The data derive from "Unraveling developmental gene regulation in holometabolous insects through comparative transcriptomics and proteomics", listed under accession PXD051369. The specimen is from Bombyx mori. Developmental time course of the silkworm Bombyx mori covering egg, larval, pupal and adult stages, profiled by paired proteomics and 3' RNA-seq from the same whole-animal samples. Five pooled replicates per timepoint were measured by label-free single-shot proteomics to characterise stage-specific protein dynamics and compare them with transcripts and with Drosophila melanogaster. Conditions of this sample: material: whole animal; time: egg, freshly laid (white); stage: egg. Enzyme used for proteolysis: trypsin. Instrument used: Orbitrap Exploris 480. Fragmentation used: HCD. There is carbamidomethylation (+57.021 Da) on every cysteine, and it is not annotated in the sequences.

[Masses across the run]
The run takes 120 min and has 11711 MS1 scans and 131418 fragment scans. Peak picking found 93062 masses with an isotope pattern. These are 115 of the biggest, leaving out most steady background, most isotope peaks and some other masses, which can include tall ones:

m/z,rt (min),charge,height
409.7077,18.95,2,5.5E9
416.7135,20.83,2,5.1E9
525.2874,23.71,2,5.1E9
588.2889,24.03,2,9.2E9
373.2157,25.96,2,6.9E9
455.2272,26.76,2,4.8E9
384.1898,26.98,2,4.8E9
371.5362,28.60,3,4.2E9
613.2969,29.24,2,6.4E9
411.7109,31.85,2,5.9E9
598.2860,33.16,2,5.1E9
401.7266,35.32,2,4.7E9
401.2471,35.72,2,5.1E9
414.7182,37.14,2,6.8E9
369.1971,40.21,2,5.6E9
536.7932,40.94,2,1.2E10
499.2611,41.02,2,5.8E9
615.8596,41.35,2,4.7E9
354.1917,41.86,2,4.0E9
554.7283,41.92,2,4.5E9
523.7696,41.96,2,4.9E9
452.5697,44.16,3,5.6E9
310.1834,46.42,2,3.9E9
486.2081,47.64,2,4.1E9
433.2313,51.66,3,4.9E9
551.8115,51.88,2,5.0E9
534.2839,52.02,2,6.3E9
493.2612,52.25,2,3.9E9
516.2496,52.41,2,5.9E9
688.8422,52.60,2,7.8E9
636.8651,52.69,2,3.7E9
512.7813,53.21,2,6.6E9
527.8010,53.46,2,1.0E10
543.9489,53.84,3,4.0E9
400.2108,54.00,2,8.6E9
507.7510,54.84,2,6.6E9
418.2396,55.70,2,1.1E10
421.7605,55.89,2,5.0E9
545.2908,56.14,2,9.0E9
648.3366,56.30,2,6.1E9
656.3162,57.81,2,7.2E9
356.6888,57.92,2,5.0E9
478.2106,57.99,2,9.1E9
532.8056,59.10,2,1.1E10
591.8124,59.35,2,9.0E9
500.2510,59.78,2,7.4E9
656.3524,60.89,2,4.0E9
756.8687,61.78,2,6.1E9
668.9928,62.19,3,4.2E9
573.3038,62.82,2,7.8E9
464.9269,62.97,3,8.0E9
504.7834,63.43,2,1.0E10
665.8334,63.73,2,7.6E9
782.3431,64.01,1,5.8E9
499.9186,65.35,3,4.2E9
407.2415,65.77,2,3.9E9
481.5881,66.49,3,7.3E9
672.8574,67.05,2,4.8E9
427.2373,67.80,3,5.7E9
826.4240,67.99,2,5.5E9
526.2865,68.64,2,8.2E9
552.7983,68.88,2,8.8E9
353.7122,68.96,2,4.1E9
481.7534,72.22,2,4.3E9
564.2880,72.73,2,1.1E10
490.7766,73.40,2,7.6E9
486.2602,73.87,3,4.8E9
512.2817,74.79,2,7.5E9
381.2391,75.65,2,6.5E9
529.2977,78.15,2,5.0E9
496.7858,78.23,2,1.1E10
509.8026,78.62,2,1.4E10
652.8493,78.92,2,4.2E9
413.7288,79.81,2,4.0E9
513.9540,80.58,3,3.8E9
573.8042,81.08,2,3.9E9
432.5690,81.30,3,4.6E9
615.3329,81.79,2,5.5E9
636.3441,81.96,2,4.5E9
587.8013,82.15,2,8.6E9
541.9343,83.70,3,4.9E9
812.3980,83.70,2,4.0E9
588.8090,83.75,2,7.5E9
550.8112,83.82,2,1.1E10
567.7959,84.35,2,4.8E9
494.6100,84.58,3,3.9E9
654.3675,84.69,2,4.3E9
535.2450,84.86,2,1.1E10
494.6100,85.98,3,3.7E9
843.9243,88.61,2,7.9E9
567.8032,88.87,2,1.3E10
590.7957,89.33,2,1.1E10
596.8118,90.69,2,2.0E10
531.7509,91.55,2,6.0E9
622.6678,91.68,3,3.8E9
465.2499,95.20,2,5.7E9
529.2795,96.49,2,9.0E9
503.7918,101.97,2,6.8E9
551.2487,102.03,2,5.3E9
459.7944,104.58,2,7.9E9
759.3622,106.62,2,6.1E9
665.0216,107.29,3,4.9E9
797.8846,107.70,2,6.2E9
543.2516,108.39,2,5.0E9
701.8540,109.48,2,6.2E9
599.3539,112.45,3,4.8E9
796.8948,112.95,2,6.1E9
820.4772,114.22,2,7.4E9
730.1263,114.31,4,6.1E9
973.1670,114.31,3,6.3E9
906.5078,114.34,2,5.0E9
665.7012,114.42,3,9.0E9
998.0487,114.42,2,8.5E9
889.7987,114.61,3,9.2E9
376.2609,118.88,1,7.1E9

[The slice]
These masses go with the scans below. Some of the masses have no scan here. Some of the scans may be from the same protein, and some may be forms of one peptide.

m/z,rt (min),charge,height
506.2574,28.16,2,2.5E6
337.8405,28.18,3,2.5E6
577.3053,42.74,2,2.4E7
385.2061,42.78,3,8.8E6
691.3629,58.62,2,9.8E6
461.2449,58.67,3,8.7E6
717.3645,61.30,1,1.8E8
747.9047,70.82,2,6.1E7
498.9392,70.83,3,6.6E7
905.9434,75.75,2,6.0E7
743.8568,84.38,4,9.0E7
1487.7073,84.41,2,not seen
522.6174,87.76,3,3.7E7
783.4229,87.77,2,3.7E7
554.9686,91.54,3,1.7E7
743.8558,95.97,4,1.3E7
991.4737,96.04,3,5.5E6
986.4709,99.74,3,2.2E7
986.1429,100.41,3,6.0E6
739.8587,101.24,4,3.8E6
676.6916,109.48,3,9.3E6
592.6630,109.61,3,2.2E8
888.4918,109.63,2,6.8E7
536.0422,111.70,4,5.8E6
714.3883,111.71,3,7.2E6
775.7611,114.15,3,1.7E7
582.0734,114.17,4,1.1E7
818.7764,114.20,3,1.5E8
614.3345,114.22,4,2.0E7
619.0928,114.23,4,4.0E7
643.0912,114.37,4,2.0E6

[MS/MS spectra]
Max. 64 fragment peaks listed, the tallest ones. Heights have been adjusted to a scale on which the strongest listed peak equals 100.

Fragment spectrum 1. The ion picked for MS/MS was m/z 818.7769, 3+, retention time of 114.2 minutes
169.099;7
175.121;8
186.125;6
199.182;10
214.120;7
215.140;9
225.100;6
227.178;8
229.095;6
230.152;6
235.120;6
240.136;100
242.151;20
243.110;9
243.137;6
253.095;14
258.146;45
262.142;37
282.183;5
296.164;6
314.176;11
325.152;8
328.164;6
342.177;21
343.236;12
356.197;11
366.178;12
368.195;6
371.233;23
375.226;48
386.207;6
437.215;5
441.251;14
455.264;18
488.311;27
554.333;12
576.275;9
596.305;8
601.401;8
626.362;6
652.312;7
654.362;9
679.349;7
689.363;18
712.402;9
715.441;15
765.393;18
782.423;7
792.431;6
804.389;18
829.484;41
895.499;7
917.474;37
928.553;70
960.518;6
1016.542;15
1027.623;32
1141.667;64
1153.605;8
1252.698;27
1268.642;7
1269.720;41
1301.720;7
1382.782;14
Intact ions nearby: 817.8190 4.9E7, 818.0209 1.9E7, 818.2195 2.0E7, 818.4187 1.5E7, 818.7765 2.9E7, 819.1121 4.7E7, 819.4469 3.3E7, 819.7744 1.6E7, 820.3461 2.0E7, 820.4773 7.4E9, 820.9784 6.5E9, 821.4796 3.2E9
Peak identities:
y(1) 175.121
a(2) 215.140
b(2) 243.137
b(3)-H2O 296.164
b(3) 314.176
y(5) 576.275
b(6) 679.349
y(6) 689.363
b(7) 792.431
y(7) 804.389
y(8) 917.474
b(9) 960.518
y(9) 1016.542
y(10) 1153.605
y(11) 1268.642
b(12) 1301.720
Best hit: EIALHDLPAIIDHVLDISGQER, 99%
From: Egg-specific protein (693022, Q17219)

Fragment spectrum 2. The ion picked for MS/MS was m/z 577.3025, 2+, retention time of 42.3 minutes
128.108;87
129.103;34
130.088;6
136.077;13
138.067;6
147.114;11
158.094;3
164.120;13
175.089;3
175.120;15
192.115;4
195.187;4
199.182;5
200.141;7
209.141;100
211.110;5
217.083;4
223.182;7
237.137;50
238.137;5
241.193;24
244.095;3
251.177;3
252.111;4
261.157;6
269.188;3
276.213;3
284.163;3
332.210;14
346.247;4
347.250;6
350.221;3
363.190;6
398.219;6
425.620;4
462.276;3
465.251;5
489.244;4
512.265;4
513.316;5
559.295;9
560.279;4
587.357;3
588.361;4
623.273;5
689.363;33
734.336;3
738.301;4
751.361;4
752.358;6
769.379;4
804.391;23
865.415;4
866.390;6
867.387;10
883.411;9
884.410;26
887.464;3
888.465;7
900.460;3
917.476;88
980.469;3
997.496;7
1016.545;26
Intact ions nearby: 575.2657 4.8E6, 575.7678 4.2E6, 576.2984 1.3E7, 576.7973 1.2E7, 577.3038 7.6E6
Relative to scan 1, this peptide measures about 1300.72 Da lighter. Recurring here: scan 1's y(1), y(6), y(7), y(8) and y(9).
Peak identities:
y(1)-NH3 158.094
y(1) 175.120
a(2) 209.141
b(2) 237.137
b(3)-H2O 332.210
b(3) 350.221
b(4) 465.251
y(4) 489.244
y(6) 689.363
y(7) 804.391
y(8) 917.476
y(9) 1016.545
Best hit: HVLDISGQER, 99%
From: Egg-specific protein (693022, Q17219)

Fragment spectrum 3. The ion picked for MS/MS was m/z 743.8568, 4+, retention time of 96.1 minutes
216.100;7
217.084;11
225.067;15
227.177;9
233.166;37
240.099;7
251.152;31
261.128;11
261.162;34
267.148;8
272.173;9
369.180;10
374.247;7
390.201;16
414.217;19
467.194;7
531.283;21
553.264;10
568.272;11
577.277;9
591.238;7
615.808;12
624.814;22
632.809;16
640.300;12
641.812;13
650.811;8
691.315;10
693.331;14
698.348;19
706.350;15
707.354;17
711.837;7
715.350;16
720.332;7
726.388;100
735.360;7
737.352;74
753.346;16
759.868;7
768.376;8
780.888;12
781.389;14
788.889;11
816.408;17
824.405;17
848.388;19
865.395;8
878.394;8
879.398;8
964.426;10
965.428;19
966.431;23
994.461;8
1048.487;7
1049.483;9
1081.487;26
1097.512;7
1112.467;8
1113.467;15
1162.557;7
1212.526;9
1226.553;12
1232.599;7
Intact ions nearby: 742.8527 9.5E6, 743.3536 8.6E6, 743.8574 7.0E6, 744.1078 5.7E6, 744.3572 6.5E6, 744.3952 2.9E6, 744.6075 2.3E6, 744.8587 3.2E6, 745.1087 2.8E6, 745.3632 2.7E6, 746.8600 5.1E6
Peak identities:
b(2) 251.152
y(6)^2 369.180
y(3) 390.201
b(3) 414.217
y(4) 553.264
b(12)-H2O^2 624.814
y(5) 640.300
b(13)-H2O^2 698.348
b(13)^2 707.354
y(6) 737.352
b(14)^2 780.888
b(14)^2 iso1 781.389
b(15)^2 816.408
y(7)-NH3 848.388
y(8) 994.461
y(9) 1081.487
Best hit: LHYIGHSQGATTFFALM(+15.99)SEQPSYNEK, 90%
From: Egg-specific protein (693022, Q17219)
Likely co-fragmented peptide: LFLM(+15.99)SWCPDTAK (2+, m/z 742.85): b(2) 261.162, b(3) 374.247, y(5) 531.283, y(6) 691.315, y(8) 964.426

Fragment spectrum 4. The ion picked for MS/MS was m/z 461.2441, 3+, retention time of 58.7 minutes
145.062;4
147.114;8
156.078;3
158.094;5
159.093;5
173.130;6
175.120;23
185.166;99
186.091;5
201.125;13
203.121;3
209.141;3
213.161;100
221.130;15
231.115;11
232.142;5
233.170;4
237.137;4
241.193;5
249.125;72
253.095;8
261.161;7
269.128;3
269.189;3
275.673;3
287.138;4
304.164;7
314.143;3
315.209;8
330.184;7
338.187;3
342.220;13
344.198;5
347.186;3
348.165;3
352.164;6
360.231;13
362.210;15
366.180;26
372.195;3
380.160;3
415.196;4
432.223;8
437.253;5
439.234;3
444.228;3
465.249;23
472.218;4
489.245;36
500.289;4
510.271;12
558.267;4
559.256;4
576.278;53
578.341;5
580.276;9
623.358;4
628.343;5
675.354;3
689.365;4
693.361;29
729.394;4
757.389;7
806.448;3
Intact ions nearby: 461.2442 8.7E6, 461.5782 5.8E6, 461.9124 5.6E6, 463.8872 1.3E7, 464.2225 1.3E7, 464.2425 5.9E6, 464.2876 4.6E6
Relative to scan 2, the neutral mass is about 228.12 Da heavier. Recurring here: scan 2's y(1), y(4) and y(6). Moved by the same mass: that scan's b(2) to 465.249 (b(4) here), b(4) to 693.361 (b(6) here).
Peak identities:
y(1)-NH3 158.094
y(1) 175.120
a(2) 201.125
y(2)-NH3 287.138
y(2) 304.164
a(3) 338.187
b(6)^2 347.186
internal DHV 352.164
b(3) 366.180
y(3)-NH3 415.196
y(3) 432.223
a(4) 437.253
b(4) 465.249
y(4)-NH3 472.218
y(4) 489.245
y(5)-H2O 558.267
y(5)-NH3 559.256
y(5) 576.278
b(6)-H2O 675.354
y(6) 689.365
b(6) 693.361
b(7) 806.448
Best hit: IDHVLDISGQER, 99%
From: Egg-specific protein (693022, Q17219)

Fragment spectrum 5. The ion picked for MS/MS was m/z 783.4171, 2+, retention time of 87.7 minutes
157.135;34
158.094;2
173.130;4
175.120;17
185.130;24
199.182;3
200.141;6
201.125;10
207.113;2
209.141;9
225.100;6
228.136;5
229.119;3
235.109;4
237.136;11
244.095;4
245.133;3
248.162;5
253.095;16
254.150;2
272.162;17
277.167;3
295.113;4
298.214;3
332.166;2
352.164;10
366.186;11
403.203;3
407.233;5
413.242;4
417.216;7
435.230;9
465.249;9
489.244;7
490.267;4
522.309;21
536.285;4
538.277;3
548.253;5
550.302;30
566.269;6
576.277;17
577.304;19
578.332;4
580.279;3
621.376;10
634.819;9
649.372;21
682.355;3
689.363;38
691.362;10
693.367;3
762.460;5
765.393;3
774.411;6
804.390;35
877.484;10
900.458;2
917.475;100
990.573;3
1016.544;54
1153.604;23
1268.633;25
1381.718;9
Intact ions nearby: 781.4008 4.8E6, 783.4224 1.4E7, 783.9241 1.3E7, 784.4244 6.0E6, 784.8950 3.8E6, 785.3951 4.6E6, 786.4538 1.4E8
Against scan 4, this peptide measures about 184.11 Da heavier. Shared peaks include that scan's y(1), y(4), y(5) and y(6). Moved by the same mass: scan 4's b(3) to 550.302 (b(5) here), b(4) to 649.372 (b(6) here), b(6) to 877.484 (b(8) here), b(7) to 990.573 (b(9) here).
Peak identities:
a(2) 157.135
y(1)-NH3 158.094
internal IS-CO 173.130
y(1) 175.120
b(2) 185.130
internal IS 201.125
internal HV-CO 209.141
internal DH-CO 225.100
internal ID 229.119
internal HV 237.136
internal DH 253.095
b(3) 298.214
internal DHV 352.164
b(4) 413.242
internal IDHV 465.249
y(4) 489.244
a(5) 522.309
b(5) 550.302
y(5) 576.277
y(10)^2 577.304
a(6) 621.376
y(11)^2 634.819
b(6) 649.372
y(12)-H2O^2 682.355
y(6) 689.363
y(12)^2 691.362
b(7) 762.460
parent-H2O^2 774.411
y(7) 804.390
b(8) 877.484
y(8) 917.475
b(9) 990.573
y(9) 1016.544
y(10) 1153.604
y(11) 1268.633
y(12) 1381.718
Best hit: AIIDHVLDISGQER, 90%
From: Egg-specific protein (693022, Q17219)

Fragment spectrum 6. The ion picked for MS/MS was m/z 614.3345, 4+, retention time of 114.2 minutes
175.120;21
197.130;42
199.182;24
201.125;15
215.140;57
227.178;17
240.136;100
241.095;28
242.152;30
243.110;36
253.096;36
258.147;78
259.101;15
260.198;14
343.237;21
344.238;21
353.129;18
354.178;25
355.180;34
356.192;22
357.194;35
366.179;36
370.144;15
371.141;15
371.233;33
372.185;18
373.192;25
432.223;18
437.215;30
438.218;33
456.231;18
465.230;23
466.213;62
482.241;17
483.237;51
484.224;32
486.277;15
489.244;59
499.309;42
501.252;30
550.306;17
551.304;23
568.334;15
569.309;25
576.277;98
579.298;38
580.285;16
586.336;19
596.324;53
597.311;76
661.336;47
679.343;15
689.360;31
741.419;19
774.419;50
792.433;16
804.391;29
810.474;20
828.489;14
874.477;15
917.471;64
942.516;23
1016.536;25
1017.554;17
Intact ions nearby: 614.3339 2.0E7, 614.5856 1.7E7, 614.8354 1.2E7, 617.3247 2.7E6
Same neutral mass as scan 1, at another charge and at about the same time. Shared peaks include that scan's b(6), b(7), y(1), y(5), y(6), y(7), y(8) and y(9).
Peak identities:
y(1) 175.120
a(2) 215.140
internal ISG-H2O 240.136
internal ISG 258.147
internal LHD 366.179
y(3) 432.223
internal ALHD 437.215
y(4) 489.244
y(5) 576.277
b(6)-H2O 661.336
b(6) 679.343
y(6) 689.360
b(7)-H2O 774.419
b(7) 792.433
y(7) 804.391
b(16)-H2O^2 874.477
y(8) 917.471
b(9)-H2O 942.516
y(9) 1016.536
Best hit: EIALHDLPAIIDHVLDISGQER, 90%
From: Egg-specific protein (693022, Q17219)

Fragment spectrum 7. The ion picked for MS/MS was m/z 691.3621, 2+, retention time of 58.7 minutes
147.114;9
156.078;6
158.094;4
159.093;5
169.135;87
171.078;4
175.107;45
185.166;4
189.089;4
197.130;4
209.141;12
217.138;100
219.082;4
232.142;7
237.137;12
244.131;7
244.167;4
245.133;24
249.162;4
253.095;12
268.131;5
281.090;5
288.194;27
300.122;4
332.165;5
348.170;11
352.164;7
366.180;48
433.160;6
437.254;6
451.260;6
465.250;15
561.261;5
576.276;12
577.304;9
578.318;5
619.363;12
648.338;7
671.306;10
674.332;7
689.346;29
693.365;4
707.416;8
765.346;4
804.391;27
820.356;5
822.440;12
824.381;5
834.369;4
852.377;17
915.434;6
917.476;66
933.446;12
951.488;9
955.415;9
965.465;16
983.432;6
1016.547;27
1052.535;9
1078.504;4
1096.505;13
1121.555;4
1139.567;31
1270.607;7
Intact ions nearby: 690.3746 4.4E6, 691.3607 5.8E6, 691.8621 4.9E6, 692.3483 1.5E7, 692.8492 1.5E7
Same neutral mass as scan 4, at another charge and at about the same time. Recurring here: scan 4's b(3), b(4), b(6) and y(5).
Peak identities:
y(1)-NH3 158.094
b(3)-H2O 348.170
internal DHV 352.164
b(3) 366.180
a(4) 437.254
b(4) 465.250
y(5) 576.276
y(10)^2 577.304
b(6) 693.365
y(7) 804.391
y(8) 917.476
y(9) 1016.547
Best hit: IDHVLDISGQER, 99%
From: Egg-specific protein (693022, Q17219)

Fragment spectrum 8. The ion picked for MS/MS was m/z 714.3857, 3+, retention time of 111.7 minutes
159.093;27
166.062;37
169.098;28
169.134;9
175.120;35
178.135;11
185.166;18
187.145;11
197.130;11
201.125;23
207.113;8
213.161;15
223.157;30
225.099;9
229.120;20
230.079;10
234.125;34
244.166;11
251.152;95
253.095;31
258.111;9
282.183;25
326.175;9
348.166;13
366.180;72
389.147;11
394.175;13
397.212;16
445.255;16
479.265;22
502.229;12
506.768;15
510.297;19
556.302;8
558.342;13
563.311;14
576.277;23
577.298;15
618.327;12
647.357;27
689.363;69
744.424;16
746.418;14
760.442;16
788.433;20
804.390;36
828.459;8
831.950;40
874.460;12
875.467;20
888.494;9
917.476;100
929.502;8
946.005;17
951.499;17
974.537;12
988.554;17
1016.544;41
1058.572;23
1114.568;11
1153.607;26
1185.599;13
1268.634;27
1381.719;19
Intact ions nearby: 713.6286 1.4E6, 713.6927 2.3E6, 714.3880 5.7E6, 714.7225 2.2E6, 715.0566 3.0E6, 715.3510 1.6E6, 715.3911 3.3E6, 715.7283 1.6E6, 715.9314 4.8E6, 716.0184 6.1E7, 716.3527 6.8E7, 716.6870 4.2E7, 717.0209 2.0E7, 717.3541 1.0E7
Relative to scan 1, this peptide measures about 313.17 Da lighter. Shared peaks include scan 1's y(1), y(5), y(6), y(7), y(8), y(9), y(10) and y(11). Shifted by that mass: that scan's b(6) to 366.180 (b(3) here), b(7) to 479.265 (b(4) here), b(9) to 647.357 (b(6) here), b(12) to 988.554 (b(9) here).
Peak identities:
internal PA 169.098
y(1) 175.120
internal VL-CO 185.166
internal IS 201.125
internal VL 213.161
a(2) 223.157
internal HD-CO 225.099
internal DL 229.120
b(2) 251.152
internal HD 253.095
internal QE 258.111
internal LPA 282.183
internal DLP 326.175
b(3)-H2O 348.166
b(3) 366.180
internal DLPA 397.212
b(4) 479.265
internal PAIID 510.297
b(10)^2 563.311
y(5) 576.277
b(6) 647.357
y(6) 689.363
b(7) 760.442
y(7) 804.390
y(15)^2 831.950
y(16)^2 888.494
y(8) 917.476
y(17)^2 946.005
b(9) 988.554
y(9) 1016.544
y(10) 1153.607
y(11) 1268.634
y(12) 1381.719
Best hit: LHDLPAIIDHVLDISGQER, 99%
From: Egg-specific protein (693022, Q17219)

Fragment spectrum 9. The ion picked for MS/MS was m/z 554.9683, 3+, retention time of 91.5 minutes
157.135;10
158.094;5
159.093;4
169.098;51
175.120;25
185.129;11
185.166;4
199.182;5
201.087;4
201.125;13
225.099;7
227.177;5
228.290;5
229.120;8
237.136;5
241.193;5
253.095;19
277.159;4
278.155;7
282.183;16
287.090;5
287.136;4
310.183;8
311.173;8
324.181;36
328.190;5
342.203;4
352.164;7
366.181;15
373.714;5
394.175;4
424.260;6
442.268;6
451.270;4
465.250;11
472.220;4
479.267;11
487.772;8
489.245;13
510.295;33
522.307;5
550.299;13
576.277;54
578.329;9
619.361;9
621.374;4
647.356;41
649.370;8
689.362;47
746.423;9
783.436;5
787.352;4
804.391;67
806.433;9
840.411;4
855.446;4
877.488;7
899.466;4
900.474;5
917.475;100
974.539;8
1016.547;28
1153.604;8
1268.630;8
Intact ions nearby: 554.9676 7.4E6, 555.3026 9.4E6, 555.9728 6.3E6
Against scan 5, the neutral mass is about 97.06 Da heavier. The peaks in common include that scan's y(4), y(5), y(6), y(7), y(8), y(9), y(10) and y(11). Moved by the same mass: that scan's b(4) to 510.295 (b(5) here), b(5) to 647.356 (b(6) here), b(6) to 746.423 (b(7) here), b(8) to 974.539 (b(9) here).
Peak identities:
internal AI-CO 157.135
y(1)-NH3 158.094
b(2) 169.098
y(1) 175.120
internal AI 185.129
internal II-CO 199.182
internal IS 201.125
internal DH-CO 225.099
internal II 227.177
internal ID 229.120
internal HV 237.136
internal DH 253.095
b(3) 282.183
y(2)-NH3 287.136
b(6)^2 324.181
internal VLD 328.190
internal IID 342.203
internal DHV 352.164
internal IDH 366.181
b(7)^2 373.714
internal IDHV 465.250
y(4)-NH3 472.220
internal IIDH 479.267
b(9)^2 487.772
y(4) 489.245
b(5) 510.295
y(5) 576.277
a(6) 619.361
b(6) 647.356
y(6) 689.362
b(7) 746.423
y(7) 804.391
y(8)-H2O 899.466
y(8) 917.475
b(9) 974.539
y(9) 1016.547
y(10) 1153.604
y(11) 1268.630
Best hit: PAIIDHVLDISGQER, 99%
From: Egg-specific protein (693022, Q17219)

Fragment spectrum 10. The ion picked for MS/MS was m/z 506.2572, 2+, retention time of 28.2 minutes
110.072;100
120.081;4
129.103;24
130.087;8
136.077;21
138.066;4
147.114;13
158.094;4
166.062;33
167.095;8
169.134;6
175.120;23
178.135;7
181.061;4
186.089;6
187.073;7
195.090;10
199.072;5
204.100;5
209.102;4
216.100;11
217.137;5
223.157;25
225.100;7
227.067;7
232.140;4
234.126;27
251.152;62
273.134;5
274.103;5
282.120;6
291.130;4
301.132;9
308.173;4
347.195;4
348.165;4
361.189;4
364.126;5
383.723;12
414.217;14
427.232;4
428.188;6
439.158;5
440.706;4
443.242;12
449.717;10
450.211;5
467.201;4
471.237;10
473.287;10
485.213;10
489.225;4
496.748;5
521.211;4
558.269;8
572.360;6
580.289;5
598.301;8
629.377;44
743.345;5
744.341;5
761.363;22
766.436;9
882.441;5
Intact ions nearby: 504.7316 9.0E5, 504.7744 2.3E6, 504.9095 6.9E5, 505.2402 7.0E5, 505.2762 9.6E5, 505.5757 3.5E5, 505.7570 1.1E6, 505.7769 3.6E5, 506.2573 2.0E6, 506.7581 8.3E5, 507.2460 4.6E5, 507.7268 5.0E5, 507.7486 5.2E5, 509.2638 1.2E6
Peak identities:
Imm-H 110.072
Imm-Y 136.077
internal GH-CO 167.095
y(2)-H2O 186.089
y(2)-NH3 187.073
internal GH 195.090
y(2) 204.100
internal SQ 216.100
a(2) 223.157
internal HS 225.100
b(2) 251.152
internal HY-CO 273.134
y(3)-NH3 274.103
internal GHS 282.120
y(3) 291.130
internal HY 301.132
internal IGH 308.173
b(6)^2 361.189
b(3) 414.217
y(4) 428.188
y(8)-H2O^2 440.706
y(8)^2 449.717
y(5)-H2O 467.201
internal HYIG 471.237
y(5) 485.213
y(6)-H2O 580.289
y(6) 598.301
y(7)-H2O 743.345
y(7)-NH3 744.341
y(7) 761.363
Best hit: LHYIGHSQG, 99%
From: Egg-specific protein (693022, Q17219)

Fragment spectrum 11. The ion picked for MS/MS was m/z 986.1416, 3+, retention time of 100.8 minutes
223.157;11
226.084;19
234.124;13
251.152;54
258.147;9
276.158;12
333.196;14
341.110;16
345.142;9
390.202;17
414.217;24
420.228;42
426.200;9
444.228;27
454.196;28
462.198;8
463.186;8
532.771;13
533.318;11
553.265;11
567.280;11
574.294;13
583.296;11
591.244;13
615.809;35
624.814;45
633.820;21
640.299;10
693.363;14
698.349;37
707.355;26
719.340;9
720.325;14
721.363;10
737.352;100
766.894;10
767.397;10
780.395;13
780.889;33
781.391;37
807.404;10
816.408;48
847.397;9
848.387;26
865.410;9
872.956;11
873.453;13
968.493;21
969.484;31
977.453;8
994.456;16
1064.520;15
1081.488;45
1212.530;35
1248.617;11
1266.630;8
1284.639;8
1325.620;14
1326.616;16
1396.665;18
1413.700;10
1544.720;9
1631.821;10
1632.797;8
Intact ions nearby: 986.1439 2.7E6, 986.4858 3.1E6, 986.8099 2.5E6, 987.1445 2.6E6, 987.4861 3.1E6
Relative to scan 3, the neutral mass is about 16.00 Da lighter. Shared peaks include scan 3's b(14)^2, b(15)^2, y(3), y(4), y(5), y(6), y(8) and y(9).
Peak identities:
a(2) 223.157
b(2) 251.152
y(2)-H2O 258.147
y(2) 276.158
internal SEQ 345.142
y(3) 390.202
b(3) 414.217
internal PSYN 462.198
b(10)^2 532.771
y(4) 553.265
b(11)-H2O^2 574.294
b(11)^2 583.296
internal PSYNE 591.244
b(12)-H2O^2 624.814
b(12)^2 633.820
y(5) 640.299
b(13)-H2O^2 698.349
b(13)^2 707.355
y(6)-H2O 719.340
y(6)-NH3 720.325
y(6) 737.352
b(14)^2 780.889
b(14)^2 iso1 781.391
b(15)-H2O^2 807.404
b(15)^2 816.408
y(7)-H2O 847.397
y(7)-NH3 848.387
y(7) 865.410
b(16)^2 872.956
b(16)^2 iso1 873.453
y(8) 994.456
y(9) 1081.488
y(10) 1212.530
b(12)-H2O 1248.617
b(12) 1266.630
y(11) 1325.620
y(11) iso1 1326.616
b(13) 1413.700
b(15) 1631.821
Best hit: LHYIGHSQGATTFFALMSEQPSYNEK, 99%
From: Egg-specific protein (693022, Q17219)

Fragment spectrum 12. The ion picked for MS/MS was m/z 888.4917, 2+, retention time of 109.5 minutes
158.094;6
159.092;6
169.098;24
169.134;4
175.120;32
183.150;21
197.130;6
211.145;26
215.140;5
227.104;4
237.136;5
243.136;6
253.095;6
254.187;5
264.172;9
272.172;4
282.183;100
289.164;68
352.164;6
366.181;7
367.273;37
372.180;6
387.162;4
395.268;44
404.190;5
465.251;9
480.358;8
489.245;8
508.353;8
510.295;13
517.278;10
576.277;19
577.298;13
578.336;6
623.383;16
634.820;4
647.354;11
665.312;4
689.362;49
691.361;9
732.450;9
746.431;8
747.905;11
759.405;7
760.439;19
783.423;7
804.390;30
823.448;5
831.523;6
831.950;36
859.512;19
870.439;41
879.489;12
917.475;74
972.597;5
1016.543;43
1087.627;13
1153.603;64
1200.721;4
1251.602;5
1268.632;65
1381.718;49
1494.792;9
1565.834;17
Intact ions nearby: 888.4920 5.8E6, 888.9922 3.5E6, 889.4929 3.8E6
Relative to scan 9, the neutral mass is about 113.09 Da heavier. The peaks in common include that scan's y(4), y(5), y(6), y(7), y(8), y(9), y(10) and y(11). Shifted by that mass: that scan's b(2) to 282.183 (b(3) here), b(3) to 395.268 (b(4) here), b(5) to 623.383 (b(6) here), b(6) to 760.439 (b(7) here), b(7) to 859.512 (b(8) here).
Peak identities:
y(1)-NH3 158.094
internal PA 169.098
y(1) 175.120
a(2) 183.150
b(2) 211.145
internal HV 237.136
internal DH 253.095
a(3) 254.187
b(3)-H2O 264.172
b(3) 282.183
internal DHV 352.164
internal IDH 366.181
a(4) 367.273
b(4) 395.268
internal IDHV 465.251
a(5) 480.358
y(4) 489.245
b(5) 508.353
internal PAIID 510.295
y(5) 576.277
b(6) 623.383
y(11)^2 634.820
internal PAIIDH 647.354
y(6) 689.362
y(12)^2 691.361
a(7) 732.450
y(13)^2 747.905
b(7) 760.439
y(14)^2 783.423
y(7) 804.390
y(15)^2 831.950
b(8) 859.512
parent-H2O^2 879.489
y(8) 917.475
b(9) 972.597
y(9) 1016.543
b(10) 1087.627
y(10) 1153.603
y(11)-NH3 1251.602
y(11) 1268.632
y(12) 1381.718
y(13) 1494.792
y(14) 1565.834
Best hit: LPAIIDHVLDISGQER, 99%
From: Egg-specific protein (693022, Q17219)

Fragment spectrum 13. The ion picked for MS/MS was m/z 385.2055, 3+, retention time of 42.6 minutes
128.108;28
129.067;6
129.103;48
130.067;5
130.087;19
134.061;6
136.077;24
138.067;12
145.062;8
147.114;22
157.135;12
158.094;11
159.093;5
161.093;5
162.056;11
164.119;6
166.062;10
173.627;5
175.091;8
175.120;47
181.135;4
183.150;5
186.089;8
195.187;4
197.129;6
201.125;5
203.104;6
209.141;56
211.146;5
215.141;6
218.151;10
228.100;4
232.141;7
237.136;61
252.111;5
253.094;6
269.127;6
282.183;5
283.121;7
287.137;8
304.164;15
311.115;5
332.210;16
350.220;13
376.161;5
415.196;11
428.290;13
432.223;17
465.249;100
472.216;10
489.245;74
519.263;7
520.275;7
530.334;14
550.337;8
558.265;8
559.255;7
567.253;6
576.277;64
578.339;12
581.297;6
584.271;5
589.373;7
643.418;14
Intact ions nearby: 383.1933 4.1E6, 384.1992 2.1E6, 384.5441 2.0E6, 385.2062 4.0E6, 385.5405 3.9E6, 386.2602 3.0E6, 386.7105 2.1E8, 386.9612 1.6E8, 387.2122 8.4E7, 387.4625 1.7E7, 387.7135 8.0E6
Same neutral mass as scan 2, at another charge and at about the same time. Shared peaks include scan 2's b(2), b(3), b(4), y(1) and y(4).
Peak identities:
internal SG 145.062
y(1)-NH3 158.094
y(1) 175.120
internal GQ 186.089
internal IS 201.125
a(2) 209.141
b(2) 237.136
y(2)-NH3 287.137
y(2) 304.164
b(3)-H2O 332.210
b(3) 350.220
y(3)-NH3 415.196
y(3) 432.223
b(4) 465.249
y(4)-NH3 472.216
y(4) 489.245
a(5) 550.337
y(5)-H2O 558.265
y(5)-NH3 559.255
y(5) 576.277
b(5) 578.339
Best hit: HVLDISGQER, 99%
From: Egg-specific protein (693022, Q17219)

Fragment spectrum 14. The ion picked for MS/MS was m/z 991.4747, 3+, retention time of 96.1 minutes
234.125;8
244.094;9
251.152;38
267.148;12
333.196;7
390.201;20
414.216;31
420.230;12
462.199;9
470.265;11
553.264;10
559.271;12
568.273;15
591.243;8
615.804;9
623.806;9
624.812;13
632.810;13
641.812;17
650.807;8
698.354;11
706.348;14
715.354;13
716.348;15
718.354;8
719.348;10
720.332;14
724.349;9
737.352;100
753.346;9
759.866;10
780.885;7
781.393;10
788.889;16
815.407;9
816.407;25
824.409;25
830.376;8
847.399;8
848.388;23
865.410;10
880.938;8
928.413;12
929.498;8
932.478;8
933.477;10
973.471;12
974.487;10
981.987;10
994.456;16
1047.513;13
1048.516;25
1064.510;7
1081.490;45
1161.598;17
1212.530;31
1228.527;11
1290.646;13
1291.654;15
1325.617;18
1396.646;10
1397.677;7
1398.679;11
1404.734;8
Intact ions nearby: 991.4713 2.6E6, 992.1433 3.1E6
The same neutral mass as scan 3, at another charge and at about the same time. A modification may sit on another residue here, which would move the fragments between the two sites. Shared peaks include scan 3's b(2), b(3), y(3), y(4), y(6), y(8) and y(9).
Peak identities:
internal NE 244.094
b(2) 251.152
y(3) 390.201
b(3) 414.216
internal PSYN 462.199
y(4) 553.264
internal PSYNE 591.243
b(12)-H2O^2 632.810
b(12)^2 641.812
b(13)-H2O^2 706.348
b(13)^2 715.354
y(6)-H2O 719.348
y(6)-NH3 720.332
y(6) 737.352
b(14)^2 788.889
b(15)-H2O^2 815.407
b(7) 824.409
y(7)-H2O 847.399
y(7)-NH3 848.388
y(7) 865.410
b(16)^2 880.938
y(17)-H2O^2 973.471
y(8) 994.456
y(9) 1081.490
y(10) 1212.530
y(11) 1325.617
y(12) 1396.646
Best hit: LHYIGH(+15.99)SQGATTFFALMSEQPSYNEK, 95%
From: Egg-specific protein (693022, Q17219)

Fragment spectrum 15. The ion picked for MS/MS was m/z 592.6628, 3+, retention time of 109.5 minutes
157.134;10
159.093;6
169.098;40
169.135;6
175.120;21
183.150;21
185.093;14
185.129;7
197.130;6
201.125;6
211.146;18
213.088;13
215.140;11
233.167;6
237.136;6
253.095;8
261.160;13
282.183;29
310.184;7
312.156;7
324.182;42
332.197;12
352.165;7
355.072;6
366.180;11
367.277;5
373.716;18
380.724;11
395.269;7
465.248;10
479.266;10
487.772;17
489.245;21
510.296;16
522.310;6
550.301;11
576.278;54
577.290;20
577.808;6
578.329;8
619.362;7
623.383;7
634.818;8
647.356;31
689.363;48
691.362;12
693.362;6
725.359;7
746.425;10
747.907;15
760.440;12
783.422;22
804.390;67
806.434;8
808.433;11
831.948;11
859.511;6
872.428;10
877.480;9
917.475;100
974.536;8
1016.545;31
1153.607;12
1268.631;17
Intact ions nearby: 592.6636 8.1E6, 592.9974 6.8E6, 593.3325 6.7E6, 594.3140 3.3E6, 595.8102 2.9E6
Same neutral mass as scan 12, at another charge and at about the same time. Shared peaks include scan 12's y(9), y(10), y(11), y(11)^2, y(12)^2, y(13)^2, y(14)^2 and y(15)^2.
Peak identities:
internal AI-CO 157.134
internal PA 169.098
y(1) 175.120
a(2) 183.150
internal AI 185.129
internal IS 201.125
b(2) 211.146
internal HV 237.136
internal DH 253.095
b(3) 282.183
internal DHV 352.165
internal IDH 366.180
b(7)^2 380.724
b(4) 395.269
internal IDHV 465.248
internal IIDH 479.266
y(4) 489.245
internal PAIID 510.296
y(5) 576.278
b(6) 623.383
y(11)^2 634.818
internal PAIIDH 647.356
y(6) 689.363
y(12)^2 691.362
y(13)^2 747.907
b(7) 760.440
y(14)^2 783.422
y(7) 804.390
y(15)^2 831.948
b(8) 859.511
y(8) 917.475
y(9) 1016.545
y(10) 1153.607
y(11) 1268.631
Best hit: LPAIIDHVLDISGQER, 99%
From: Egg-specific protein (693022, Q17219)

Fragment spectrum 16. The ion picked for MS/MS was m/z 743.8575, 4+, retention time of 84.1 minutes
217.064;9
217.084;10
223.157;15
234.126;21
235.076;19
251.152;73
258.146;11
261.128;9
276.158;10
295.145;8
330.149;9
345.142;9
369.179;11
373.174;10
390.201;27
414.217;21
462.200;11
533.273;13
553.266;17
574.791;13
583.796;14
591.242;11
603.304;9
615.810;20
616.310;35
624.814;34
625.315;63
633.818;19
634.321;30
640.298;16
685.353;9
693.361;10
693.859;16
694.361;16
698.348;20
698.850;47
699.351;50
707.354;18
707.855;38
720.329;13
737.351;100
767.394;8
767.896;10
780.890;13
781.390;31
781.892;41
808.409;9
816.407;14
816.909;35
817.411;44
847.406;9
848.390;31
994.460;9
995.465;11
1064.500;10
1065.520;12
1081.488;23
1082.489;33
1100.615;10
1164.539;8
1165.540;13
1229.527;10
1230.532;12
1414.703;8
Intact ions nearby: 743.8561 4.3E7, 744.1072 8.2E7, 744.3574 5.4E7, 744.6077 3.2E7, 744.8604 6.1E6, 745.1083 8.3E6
The same neutral mass as scan 14, in a different charge state, but 12 min earlier. A modification may sit on another residue here, which would move the fragments between the two sites. Recurring here: that scan's b(2), b(3), y(3), y(4), y(6), y(8) and y(9).
Peak identities:
a(2) 223.157
b(2) 251.152
y(2)-H2O 258.146
y(2) 276.158
internal SEQ 345.142
y(6)^2 369.179
y(3)-NH3 373.174
y(3) 390.201
b(3) 414.217
internal PSYN 462.200
y(4) 553.266
internal PSYNE 591.242
b(12)-H2O^2 624.814
b(12)^2 633.818
y(5) 640.298
b(13)-H2O^2 698.348
b(13)^2 707.354
y(6)-NH3 720.329
y(6) 737.351
b(14)^2 780.890
b(7) 808.409
b(15)^2 816.407
y(7)-H2O 847.406
y(7)-NH3 848.390
y(8) 994.460
y(8) iso1 995.465
y(9) 1081.488
Best hit: LHYIGHSQGATTFFALM(+15.99)SEQPSYNEK, 99%
From: Egg-specific protein (693022, Q17219)

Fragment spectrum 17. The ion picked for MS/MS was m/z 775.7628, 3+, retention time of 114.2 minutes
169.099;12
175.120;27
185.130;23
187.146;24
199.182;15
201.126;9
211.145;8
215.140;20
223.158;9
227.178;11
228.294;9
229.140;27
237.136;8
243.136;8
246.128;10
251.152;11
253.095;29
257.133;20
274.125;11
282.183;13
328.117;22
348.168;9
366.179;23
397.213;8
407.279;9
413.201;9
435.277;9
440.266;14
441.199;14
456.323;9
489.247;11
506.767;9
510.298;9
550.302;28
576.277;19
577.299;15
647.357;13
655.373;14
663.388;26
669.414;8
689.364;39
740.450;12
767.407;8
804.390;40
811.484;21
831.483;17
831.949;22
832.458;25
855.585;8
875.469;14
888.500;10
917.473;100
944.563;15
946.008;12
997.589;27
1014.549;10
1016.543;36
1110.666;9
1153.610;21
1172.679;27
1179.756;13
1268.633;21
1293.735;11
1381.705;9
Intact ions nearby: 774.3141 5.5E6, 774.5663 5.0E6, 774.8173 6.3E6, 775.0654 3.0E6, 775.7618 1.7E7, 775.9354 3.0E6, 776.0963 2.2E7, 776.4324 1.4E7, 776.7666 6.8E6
Against scan 1, the neutral mass is about 129.04 Da lighter. Recurring here: that scan's y(1), y(5), y(6), y(7), y(8), y(9), y(10) and y(11). Moved by the same mass: scan 1's b(3) to 185.130 (b(2) here), b(6) to 550.302 (b(5) here), b(7) to 663.388 (b(6) here), b(9) to 831.483 (b(8) here), b(12) to 1172.679 (b(11) here).
Peak identities:
internal PA 169.099
y(1) 175.120
b(2) 185.130
internal II-CO 199.182
internal IS 201.126
internal LP 211.145
internal LH-CO 223.158
internal II 227.178
internal HV 237.136
internal LH 251.152
internal HD 253.095
internal LPA 282.183
internal LHD 366.179
internal DLPA 397.213
a(4) 407.279
b(4) 435.277
y(4) 489.247
internal PAIID 510.298
b(5) 550.302
y(5) 576.277
y(10)^2 577.299
internal PAIIDH 647.357
b(12)^2 655.373
b(6) 663.388
y(6) 689.364
y(7) 804.390
b(8) 831.483
y(15)^2 831.949
y(16)^2 888.500
y(8) 917.473
b(9) 944.563
y(17)^2 946.008
y(18)^2 1014.549
y(9) 1016.543
y(10) 1153.610
b(11) 1172.679
y(11) 1268.633
y(12) 1381.705
Best hit: IALHDLPAIIDHVLDISGQER, 99%
From: Egg-specific protein (693022, Q17219)

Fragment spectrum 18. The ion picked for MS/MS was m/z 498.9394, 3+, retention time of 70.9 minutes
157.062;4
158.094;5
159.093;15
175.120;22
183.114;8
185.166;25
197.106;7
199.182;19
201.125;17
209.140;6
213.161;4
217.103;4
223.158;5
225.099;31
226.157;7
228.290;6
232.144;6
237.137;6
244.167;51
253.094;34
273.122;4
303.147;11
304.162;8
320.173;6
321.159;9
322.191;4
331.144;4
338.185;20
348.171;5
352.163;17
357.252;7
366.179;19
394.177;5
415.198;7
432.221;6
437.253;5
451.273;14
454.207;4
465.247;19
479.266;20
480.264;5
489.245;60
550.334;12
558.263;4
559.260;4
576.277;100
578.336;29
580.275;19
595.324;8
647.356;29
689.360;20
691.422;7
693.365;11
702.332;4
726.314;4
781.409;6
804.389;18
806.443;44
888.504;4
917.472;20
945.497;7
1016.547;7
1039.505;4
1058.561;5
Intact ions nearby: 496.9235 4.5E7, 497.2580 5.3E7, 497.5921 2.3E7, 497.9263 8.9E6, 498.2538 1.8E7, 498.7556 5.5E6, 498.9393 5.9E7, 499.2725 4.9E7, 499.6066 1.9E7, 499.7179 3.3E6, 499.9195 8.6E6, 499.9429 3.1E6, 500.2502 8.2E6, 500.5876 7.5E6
Compared with scan 5, the neutral mass is about 71.02 Da lighter. Shared peaks include that scan's y(1), y(4), y(5), y(6), y(7), y(8) and y(9). Moved by the same mass: scan 5's b(5) to 479.266 (b(4) here), b(6) to 578.336 (b(5) here), b(7) to 691.422 (b(6) here), b(8) to 806.443 (b(7) here).
Peak identities:
y(1)-NH3 158.094
y(1) 175.120
internal IS-H2O 183.114
internal VL-CO 185.166
a(2) 199.182
internal IS 201.125
internal HV-CO 209.140
internal VL 213.161
internal DH-CO 225.099
internal HV 237.137
internal DH 253.094
internal SGQ 273.122
y(2) 304.162
internal DHV 352.163
internal IDH 366.179
y(7)-NH3^2 394.177
y(3)-NH3 415.198
y(3) 432.221
internal IDHV 465.247
b(4) 479.266
y(4) 489.245
a(5) 550.334
y(5)-H2O 558.263
y(5)-NH3 559.260
y(5) 576.277
b(5) 578.336
y(6) 689.360
b(6) 691.422
y(7) 804.389
b(7) 806.443
y(8) 917.472
y(9) 1016.547
Best hit: IIDHVLDISGQER, 99%
From: Egg-specific protein (693022, Q17219)

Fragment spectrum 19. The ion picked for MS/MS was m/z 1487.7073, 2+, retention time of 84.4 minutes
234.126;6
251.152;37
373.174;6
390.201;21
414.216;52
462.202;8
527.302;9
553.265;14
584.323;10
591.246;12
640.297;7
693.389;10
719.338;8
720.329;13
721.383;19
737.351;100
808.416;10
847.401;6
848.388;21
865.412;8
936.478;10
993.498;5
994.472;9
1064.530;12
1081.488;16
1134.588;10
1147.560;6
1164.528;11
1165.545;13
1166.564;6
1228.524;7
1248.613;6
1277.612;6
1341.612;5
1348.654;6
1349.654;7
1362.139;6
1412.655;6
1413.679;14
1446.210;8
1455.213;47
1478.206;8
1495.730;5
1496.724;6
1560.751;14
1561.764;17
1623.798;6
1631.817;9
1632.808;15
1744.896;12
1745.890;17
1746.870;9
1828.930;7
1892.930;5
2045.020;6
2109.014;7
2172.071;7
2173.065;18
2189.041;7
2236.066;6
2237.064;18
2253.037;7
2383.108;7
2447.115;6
Peak identities:
b(2) 251.152
y(3)-NH3 373.174
y(3) 390.201
b(3) 414.216
internal PSYN 462.202
b(4) 527.302
y(4) 553.265
b(5) 584.323
internal PSYNE 591.246
y(5) 640.297
a(6) 693.389
y(6)-H2O 719.338
y(6)-NH3 720.329
b(6) 721.383
y(6) 737.351
b(7) 808.416
y(7)-H2O 847.401
y(7)-NH3 848.388
y(7) 865.412
b(8) 936.478
b(9) 993.498
b(10) 1064.530
y(9) 1081.488
y(10)-CH4SO 1164.528
y(10) 1228.524
b(12)-H2O 1248.613
y(11)-CH4SO 1277.612
y(11) 1341.612
y(12)-CH4SO 1348.654
y(12)-CH4SO iso1 1349.654
y(12) 1412.655
parent-NH3^2 1478.206
b(15) 1631.817
b(15) iso1 1632.808
b(16) 1744.896
b(16) iso1 1745.890
b(20)-CH4SO 2172.071
b(20)-CH4SO iso1 2173.065
b(20) 2236.066
b(20) iso1 2237.064
Best hit: LHYIGHSQGATTFFALM(+15.99)SEQPSYNEK as its M+2 isotope, 99%
From: Egg-specific protein (693022, Q17219)

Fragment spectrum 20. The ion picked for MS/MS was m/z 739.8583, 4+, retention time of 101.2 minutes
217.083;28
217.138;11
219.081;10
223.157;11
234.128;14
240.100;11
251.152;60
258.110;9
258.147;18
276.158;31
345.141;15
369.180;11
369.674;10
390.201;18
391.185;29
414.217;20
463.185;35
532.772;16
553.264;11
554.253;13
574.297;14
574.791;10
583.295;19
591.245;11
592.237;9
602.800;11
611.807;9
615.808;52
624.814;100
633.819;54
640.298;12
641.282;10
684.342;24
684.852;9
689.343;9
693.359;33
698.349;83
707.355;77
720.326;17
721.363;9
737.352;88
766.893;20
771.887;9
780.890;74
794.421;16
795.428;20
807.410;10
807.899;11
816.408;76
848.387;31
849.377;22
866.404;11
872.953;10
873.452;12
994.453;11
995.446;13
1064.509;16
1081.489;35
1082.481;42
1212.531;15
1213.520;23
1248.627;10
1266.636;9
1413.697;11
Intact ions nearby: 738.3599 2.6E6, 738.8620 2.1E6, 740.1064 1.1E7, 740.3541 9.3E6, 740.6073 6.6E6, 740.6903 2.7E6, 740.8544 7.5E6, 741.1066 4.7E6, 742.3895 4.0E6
The same neutral mass as scan 11, at another charge and at about the same time. Recurring here: that scan's y(2), y(3), y(4), y(5), y(6), y(8), y(9) and y(10).
Peak identities:
internal SE 217.083
internal MS 219.081
a(2) 223.157
internal EQ-H2O 240.100
b(2) 251.152
internal EQ 258.110
y(2)-H2O 258.147
y(2) 276.158
internal SEQ 345.141
y(6)^2 369.180
y(3) 390.201
b(3) 414.217
b(10)^2 532.772
y(4) 553.264
b(11)^2 583.295
internal PSYNE 591.245
b(12)-H2O^2 624.814
b(12)^2 633.819
y(5) 640.298
b(13)-H2O^2 698.349
b(13)^2 707.355
y(6)-NH3 720.326
y(6) 737.352
b(14)-H2O^2 771.887
b(14)^2 780.890
b(15)-NH3^2 807.899
b(15)^2 816.408
y(7)-NH3 848.387
b(16)^2 872.953
b(16)^2 iso1 873.452
y(8) 994.453
y(9) 1081.489
y(10) 1212.531
b(12)-H2O 1248.627
b(12) 1266.636
b(13) 1413.697
Best hit: LHYIGHSQGATTFFALMSEQPSYNEK, 99%
From: Egg-specific protein (693022, Q17219)

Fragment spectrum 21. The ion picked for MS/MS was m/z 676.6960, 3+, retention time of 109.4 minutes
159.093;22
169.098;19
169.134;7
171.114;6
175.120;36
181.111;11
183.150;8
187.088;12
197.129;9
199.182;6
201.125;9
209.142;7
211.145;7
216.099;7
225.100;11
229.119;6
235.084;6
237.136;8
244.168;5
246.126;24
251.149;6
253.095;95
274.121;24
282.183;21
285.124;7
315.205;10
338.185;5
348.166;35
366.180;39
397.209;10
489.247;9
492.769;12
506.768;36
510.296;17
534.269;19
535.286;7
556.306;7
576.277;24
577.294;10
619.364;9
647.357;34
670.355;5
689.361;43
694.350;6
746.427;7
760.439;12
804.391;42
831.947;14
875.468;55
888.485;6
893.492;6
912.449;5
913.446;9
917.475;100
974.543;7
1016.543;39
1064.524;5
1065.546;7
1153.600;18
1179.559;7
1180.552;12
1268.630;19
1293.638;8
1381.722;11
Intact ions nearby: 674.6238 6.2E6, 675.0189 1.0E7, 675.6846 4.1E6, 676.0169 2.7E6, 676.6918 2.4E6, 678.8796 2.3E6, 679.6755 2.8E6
Against scan 8, the neutral mass is about 113.07 Da lighter. The peaks in common include scan 8's y(7), y(8), y(9), y(10), y(11), y(12), y(15)^2 and y(16)^2. Shifted by that mass, divided by the ion's charge: scan 8's b(7) to 647.357 (b(6) here), b(9) to 875.468 (b(8) here), b(10)^2 to 506.768 (b(9)^2 here).
Peak identities:
internal PA 169.098
y(1) 175.120
internal LP-CO 183.150
internal IS 201.125
internal HV-CO 209.142
internal LP 211.145
a(2) 225.100
internal DL 229.119
b(2)-H2O 235.084
internal HV 237.136
b(2) 253.095
internal LPA 282.183
a(3) 338.185
b(3)-H2O 348.166
b(3) 366.180
internal DLPA 397.209
y(4) 489.247
b(9)^2 506.768
internal PAIID 510.296
b(5) 534.269
b(10)^2 556.306
y(5) 576.277
a(6) 619.364
b(6) 647.357
b(12)^2 670.355
y(6) 689.361
b(7) 760.439
y(7) 804.391
y(15)^2 831.947
b(8) 875.468
y(16)^2 888.485
y(8) 917.475
y(9) 1016.543
y(10) 1153.600
y(11) 1268.630
y(12) 1381.722
Best hit: HDLPAIIDHVLDISGQER, 99%
From: Egg-specific protein (693022, Q17219)

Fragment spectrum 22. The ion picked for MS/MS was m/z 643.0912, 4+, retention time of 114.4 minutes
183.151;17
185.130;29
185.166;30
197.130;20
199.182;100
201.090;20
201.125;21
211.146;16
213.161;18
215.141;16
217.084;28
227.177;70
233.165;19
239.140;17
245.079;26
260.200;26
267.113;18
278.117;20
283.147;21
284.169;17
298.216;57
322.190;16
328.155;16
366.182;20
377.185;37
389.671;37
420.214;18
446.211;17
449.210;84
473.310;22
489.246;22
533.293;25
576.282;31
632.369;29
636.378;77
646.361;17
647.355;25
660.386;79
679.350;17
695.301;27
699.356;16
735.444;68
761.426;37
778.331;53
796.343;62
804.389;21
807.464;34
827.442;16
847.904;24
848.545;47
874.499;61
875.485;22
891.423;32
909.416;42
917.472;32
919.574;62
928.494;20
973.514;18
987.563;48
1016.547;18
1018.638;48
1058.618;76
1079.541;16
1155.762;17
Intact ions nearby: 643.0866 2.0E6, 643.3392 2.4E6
Compared with scan 6, this peptide measures about 115.03 Da heavier. Shared peaks include scan 6's y(4), y(5), y(7), y(8) and y(9).
Peak identities:
a(2) 217.084
b(2) 245.079
y(4) 489.246
y(5) 576.282
b(6) 679.350
y(7) 804.389
y(8) 917.472
y(9) 1016.547
Best hit: DEIALHDLPAIIDHVLDISGQER, 90%
From: Egg-specific protein (693022, Q17219)

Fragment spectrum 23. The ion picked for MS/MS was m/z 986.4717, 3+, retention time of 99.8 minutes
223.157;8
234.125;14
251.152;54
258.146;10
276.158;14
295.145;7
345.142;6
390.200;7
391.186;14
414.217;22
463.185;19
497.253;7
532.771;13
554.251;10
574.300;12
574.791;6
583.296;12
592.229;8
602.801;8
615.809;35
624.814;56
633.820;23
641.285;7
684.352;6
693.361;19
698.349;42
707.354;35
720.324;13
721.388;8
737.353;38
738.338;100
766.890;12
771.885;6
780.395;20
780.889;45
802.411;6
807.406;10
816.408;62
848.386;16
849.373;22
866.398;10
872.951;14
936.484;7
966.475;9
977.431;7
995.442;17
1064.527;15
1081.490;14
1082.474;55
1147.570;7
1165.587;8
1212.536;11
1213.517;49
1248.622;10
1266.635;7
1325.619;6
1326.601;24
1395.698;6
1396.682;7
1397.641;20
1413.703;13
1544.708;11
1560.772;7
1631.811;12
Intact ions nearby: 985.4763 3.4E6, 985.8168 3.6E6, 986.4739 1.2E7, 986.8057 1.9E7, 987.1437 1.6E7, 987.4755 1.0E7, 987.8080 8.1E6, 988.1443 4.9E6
Against scan 20, this peptide measures about 0.99 Da heavier. Shared peaks include that scan's b(12), b(12)^2, b(13), b(13)^2, b(14)^2, b(15)^2, b(16)^2 and y(2). Shifted by that mass: that scan's y(3) to 391.186, y(4) to 554.251, y(5) to 641.285, y(6) to 738.338, y(8) to 995.442.
Peak identities:
a(2) 223.157
b(2) 251.152
y(2)-H2O 258.146
y(2) 276.158
internal FF 295.145
internal SEQ 345.142
y(3) 391.186
b(3) 414.217
internal PSYN(+0.98) 463.185
b(9)^2 497.253
b(10)^2 532.771
y(4) 554.251
b(11)^2 583.296
internal PSYN(+0.98)E 592.229
b(12)-H2O^2 624.814
b(12)^2 633.820
y(5) 641.285
b(13)-H2O^2 698.349
b(13)^2 707.354
y(6)-H2O 720.324
b(6) 721.388
y(6) 738.338
b(14)-H2O^2 771.885
b(14)^2 780.889
b(15)-H2O^2 807.406
b(15)^2 816.408
y(7)-H2O 848.386
y(7)-NH3 849.373
y(7) 866.398
b(16)^2 872.951
b(8) 936.484
y(8)-H2O 977.431
y(8) 995.442
b(10) 1064.527
y(9) 1082.474
b(11)-H2O 1147.570
b(11) 1165.587
y(10) 1213.517
b(12)-H2O 1248.622
b(12) 1266.635
y(11) 1326.601
b(13)-H2O 1395.698
b(13)-NH3 1396.682
y(12) 1397.641
b(13) 1413.703
y(13) 1544.708
b(14) 1560.772
b(15) 1631.811
Best hit: LHYIGHSQGATTFFALMSEQPSYN(+0.98)EK, 99%
From: Egg-specific protein (693022, Q17219)

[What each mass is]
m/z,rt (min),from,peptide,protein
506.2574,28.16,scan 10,LHYIGHSQG,Egg-specific protein (Q17219)
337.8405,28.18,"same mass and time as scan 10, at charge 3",LHYIGHSQG,Egg-specific protein (Q17219)
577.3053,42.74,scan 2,HVLDISGQER,Egg-specific protein (Q17219)
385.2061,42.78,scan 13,HVLDISGQER,Egg-specific protein (Q17219)
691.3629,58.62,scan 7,IDHVLDISGQER,Egg-specific protein (Q17219)
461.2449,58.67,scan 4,IDHVLDISGQER,Egg-specific protein (Q17219)
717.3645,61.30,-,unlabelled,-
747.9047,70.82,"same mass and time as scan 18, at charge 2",IIDHVLDISGQER,Egg-specific protein (Q17219)
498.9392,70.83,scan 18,IIDHVLDISGQER,Egg-specific protein (Q17219)
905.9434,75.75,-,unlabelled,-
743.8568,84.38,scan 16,LHYIGHSQGATTFFALM(+15.99)SEQPSYNEK,Egg-specific protein (Q17219)
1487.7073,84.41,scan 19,LHYIGHSQGATTFFALM(+15.99)SEQPSYNEK as its M+2 isotope,Egg-specific protein (Q17219)
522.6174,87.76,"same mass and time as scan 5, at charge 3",AIIDHVLDISGQER,Egg-specific protein (Q17219)
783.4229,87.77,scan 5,AIIDHVLDISGQER,Egg-specific protein (Q17219)
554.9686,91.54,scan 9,PAIIDHVLDISGQER,Egg-specific protein (Q17219)
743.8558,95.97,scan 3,LHYIGHSQGATTFFALM(+15.99)SEQPSYNEK,Egg-specific protein (Q17219)
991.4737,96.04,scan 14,LHYIGH(+15.99)SQGATTFFALMSEQPSYNEK,Egg-specific protein (Q17219)
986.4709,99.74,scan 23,LHYIGHSQGATTFFALMSEQPSYN(+0.98)EK,Egg-specific protein (Q17219)
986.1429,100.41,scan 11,LHYIGHSQGATTFFALMSEQPSYNEK,Egg-specific protein (Q17219)
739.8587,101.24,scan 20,LHYIGHSQGATTFFALMSEQPSYNEK,Egg-specific protein (Q17219)
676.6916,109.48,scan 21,HDLPAIIDHVLDISGQER,Egg-specific protein (Q17219)
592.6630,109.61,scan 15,LPAIIDHVLDISGQER,Egg-specific protein (Q17219)
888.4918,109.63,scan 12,LPAIIDHVLDISGQER,Egg-specific protein (Q17219)
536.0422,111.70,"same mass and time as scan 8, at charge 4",LHDLPAIIDHVLDISGQER,Egg-specific protein (Q17219)
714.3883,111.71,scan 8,LHDLPAIIDHVLDISGQER,Egg-specific protein (Q17219)
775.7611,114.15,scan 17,IALHDLPAIIDHVLDISGQER,Egg-specific protein (Q17219)
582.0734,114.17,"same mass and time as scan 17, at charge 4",IALHDLPAIIDHVLDISGQER,Egg-specific protein (Q17219)
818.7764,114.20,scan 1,EIALHDLPAIIDHVLDISGQER,Egg-specific protein (Q17219)
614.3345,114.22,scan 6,EIALHDLPAIIDHVLDISGQER,Egg-specific protein (Q17219)
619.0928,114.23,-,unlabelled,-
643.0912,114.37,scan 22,DEIALHDLPAIIDHVLDISGQER,Egg-specific protein (Q17219)

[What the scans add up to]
- Scans 1, 2, 3, 4, 5, 6, 7, 8, 9, 10, 11, 12, 13, 14, 15, 16, 17, 18, 19, 20, 21, 22 and 23: 13 peptides of Egg-specific protein (693022, Q17219). These scans cover residues 299-347 of its 559 residues.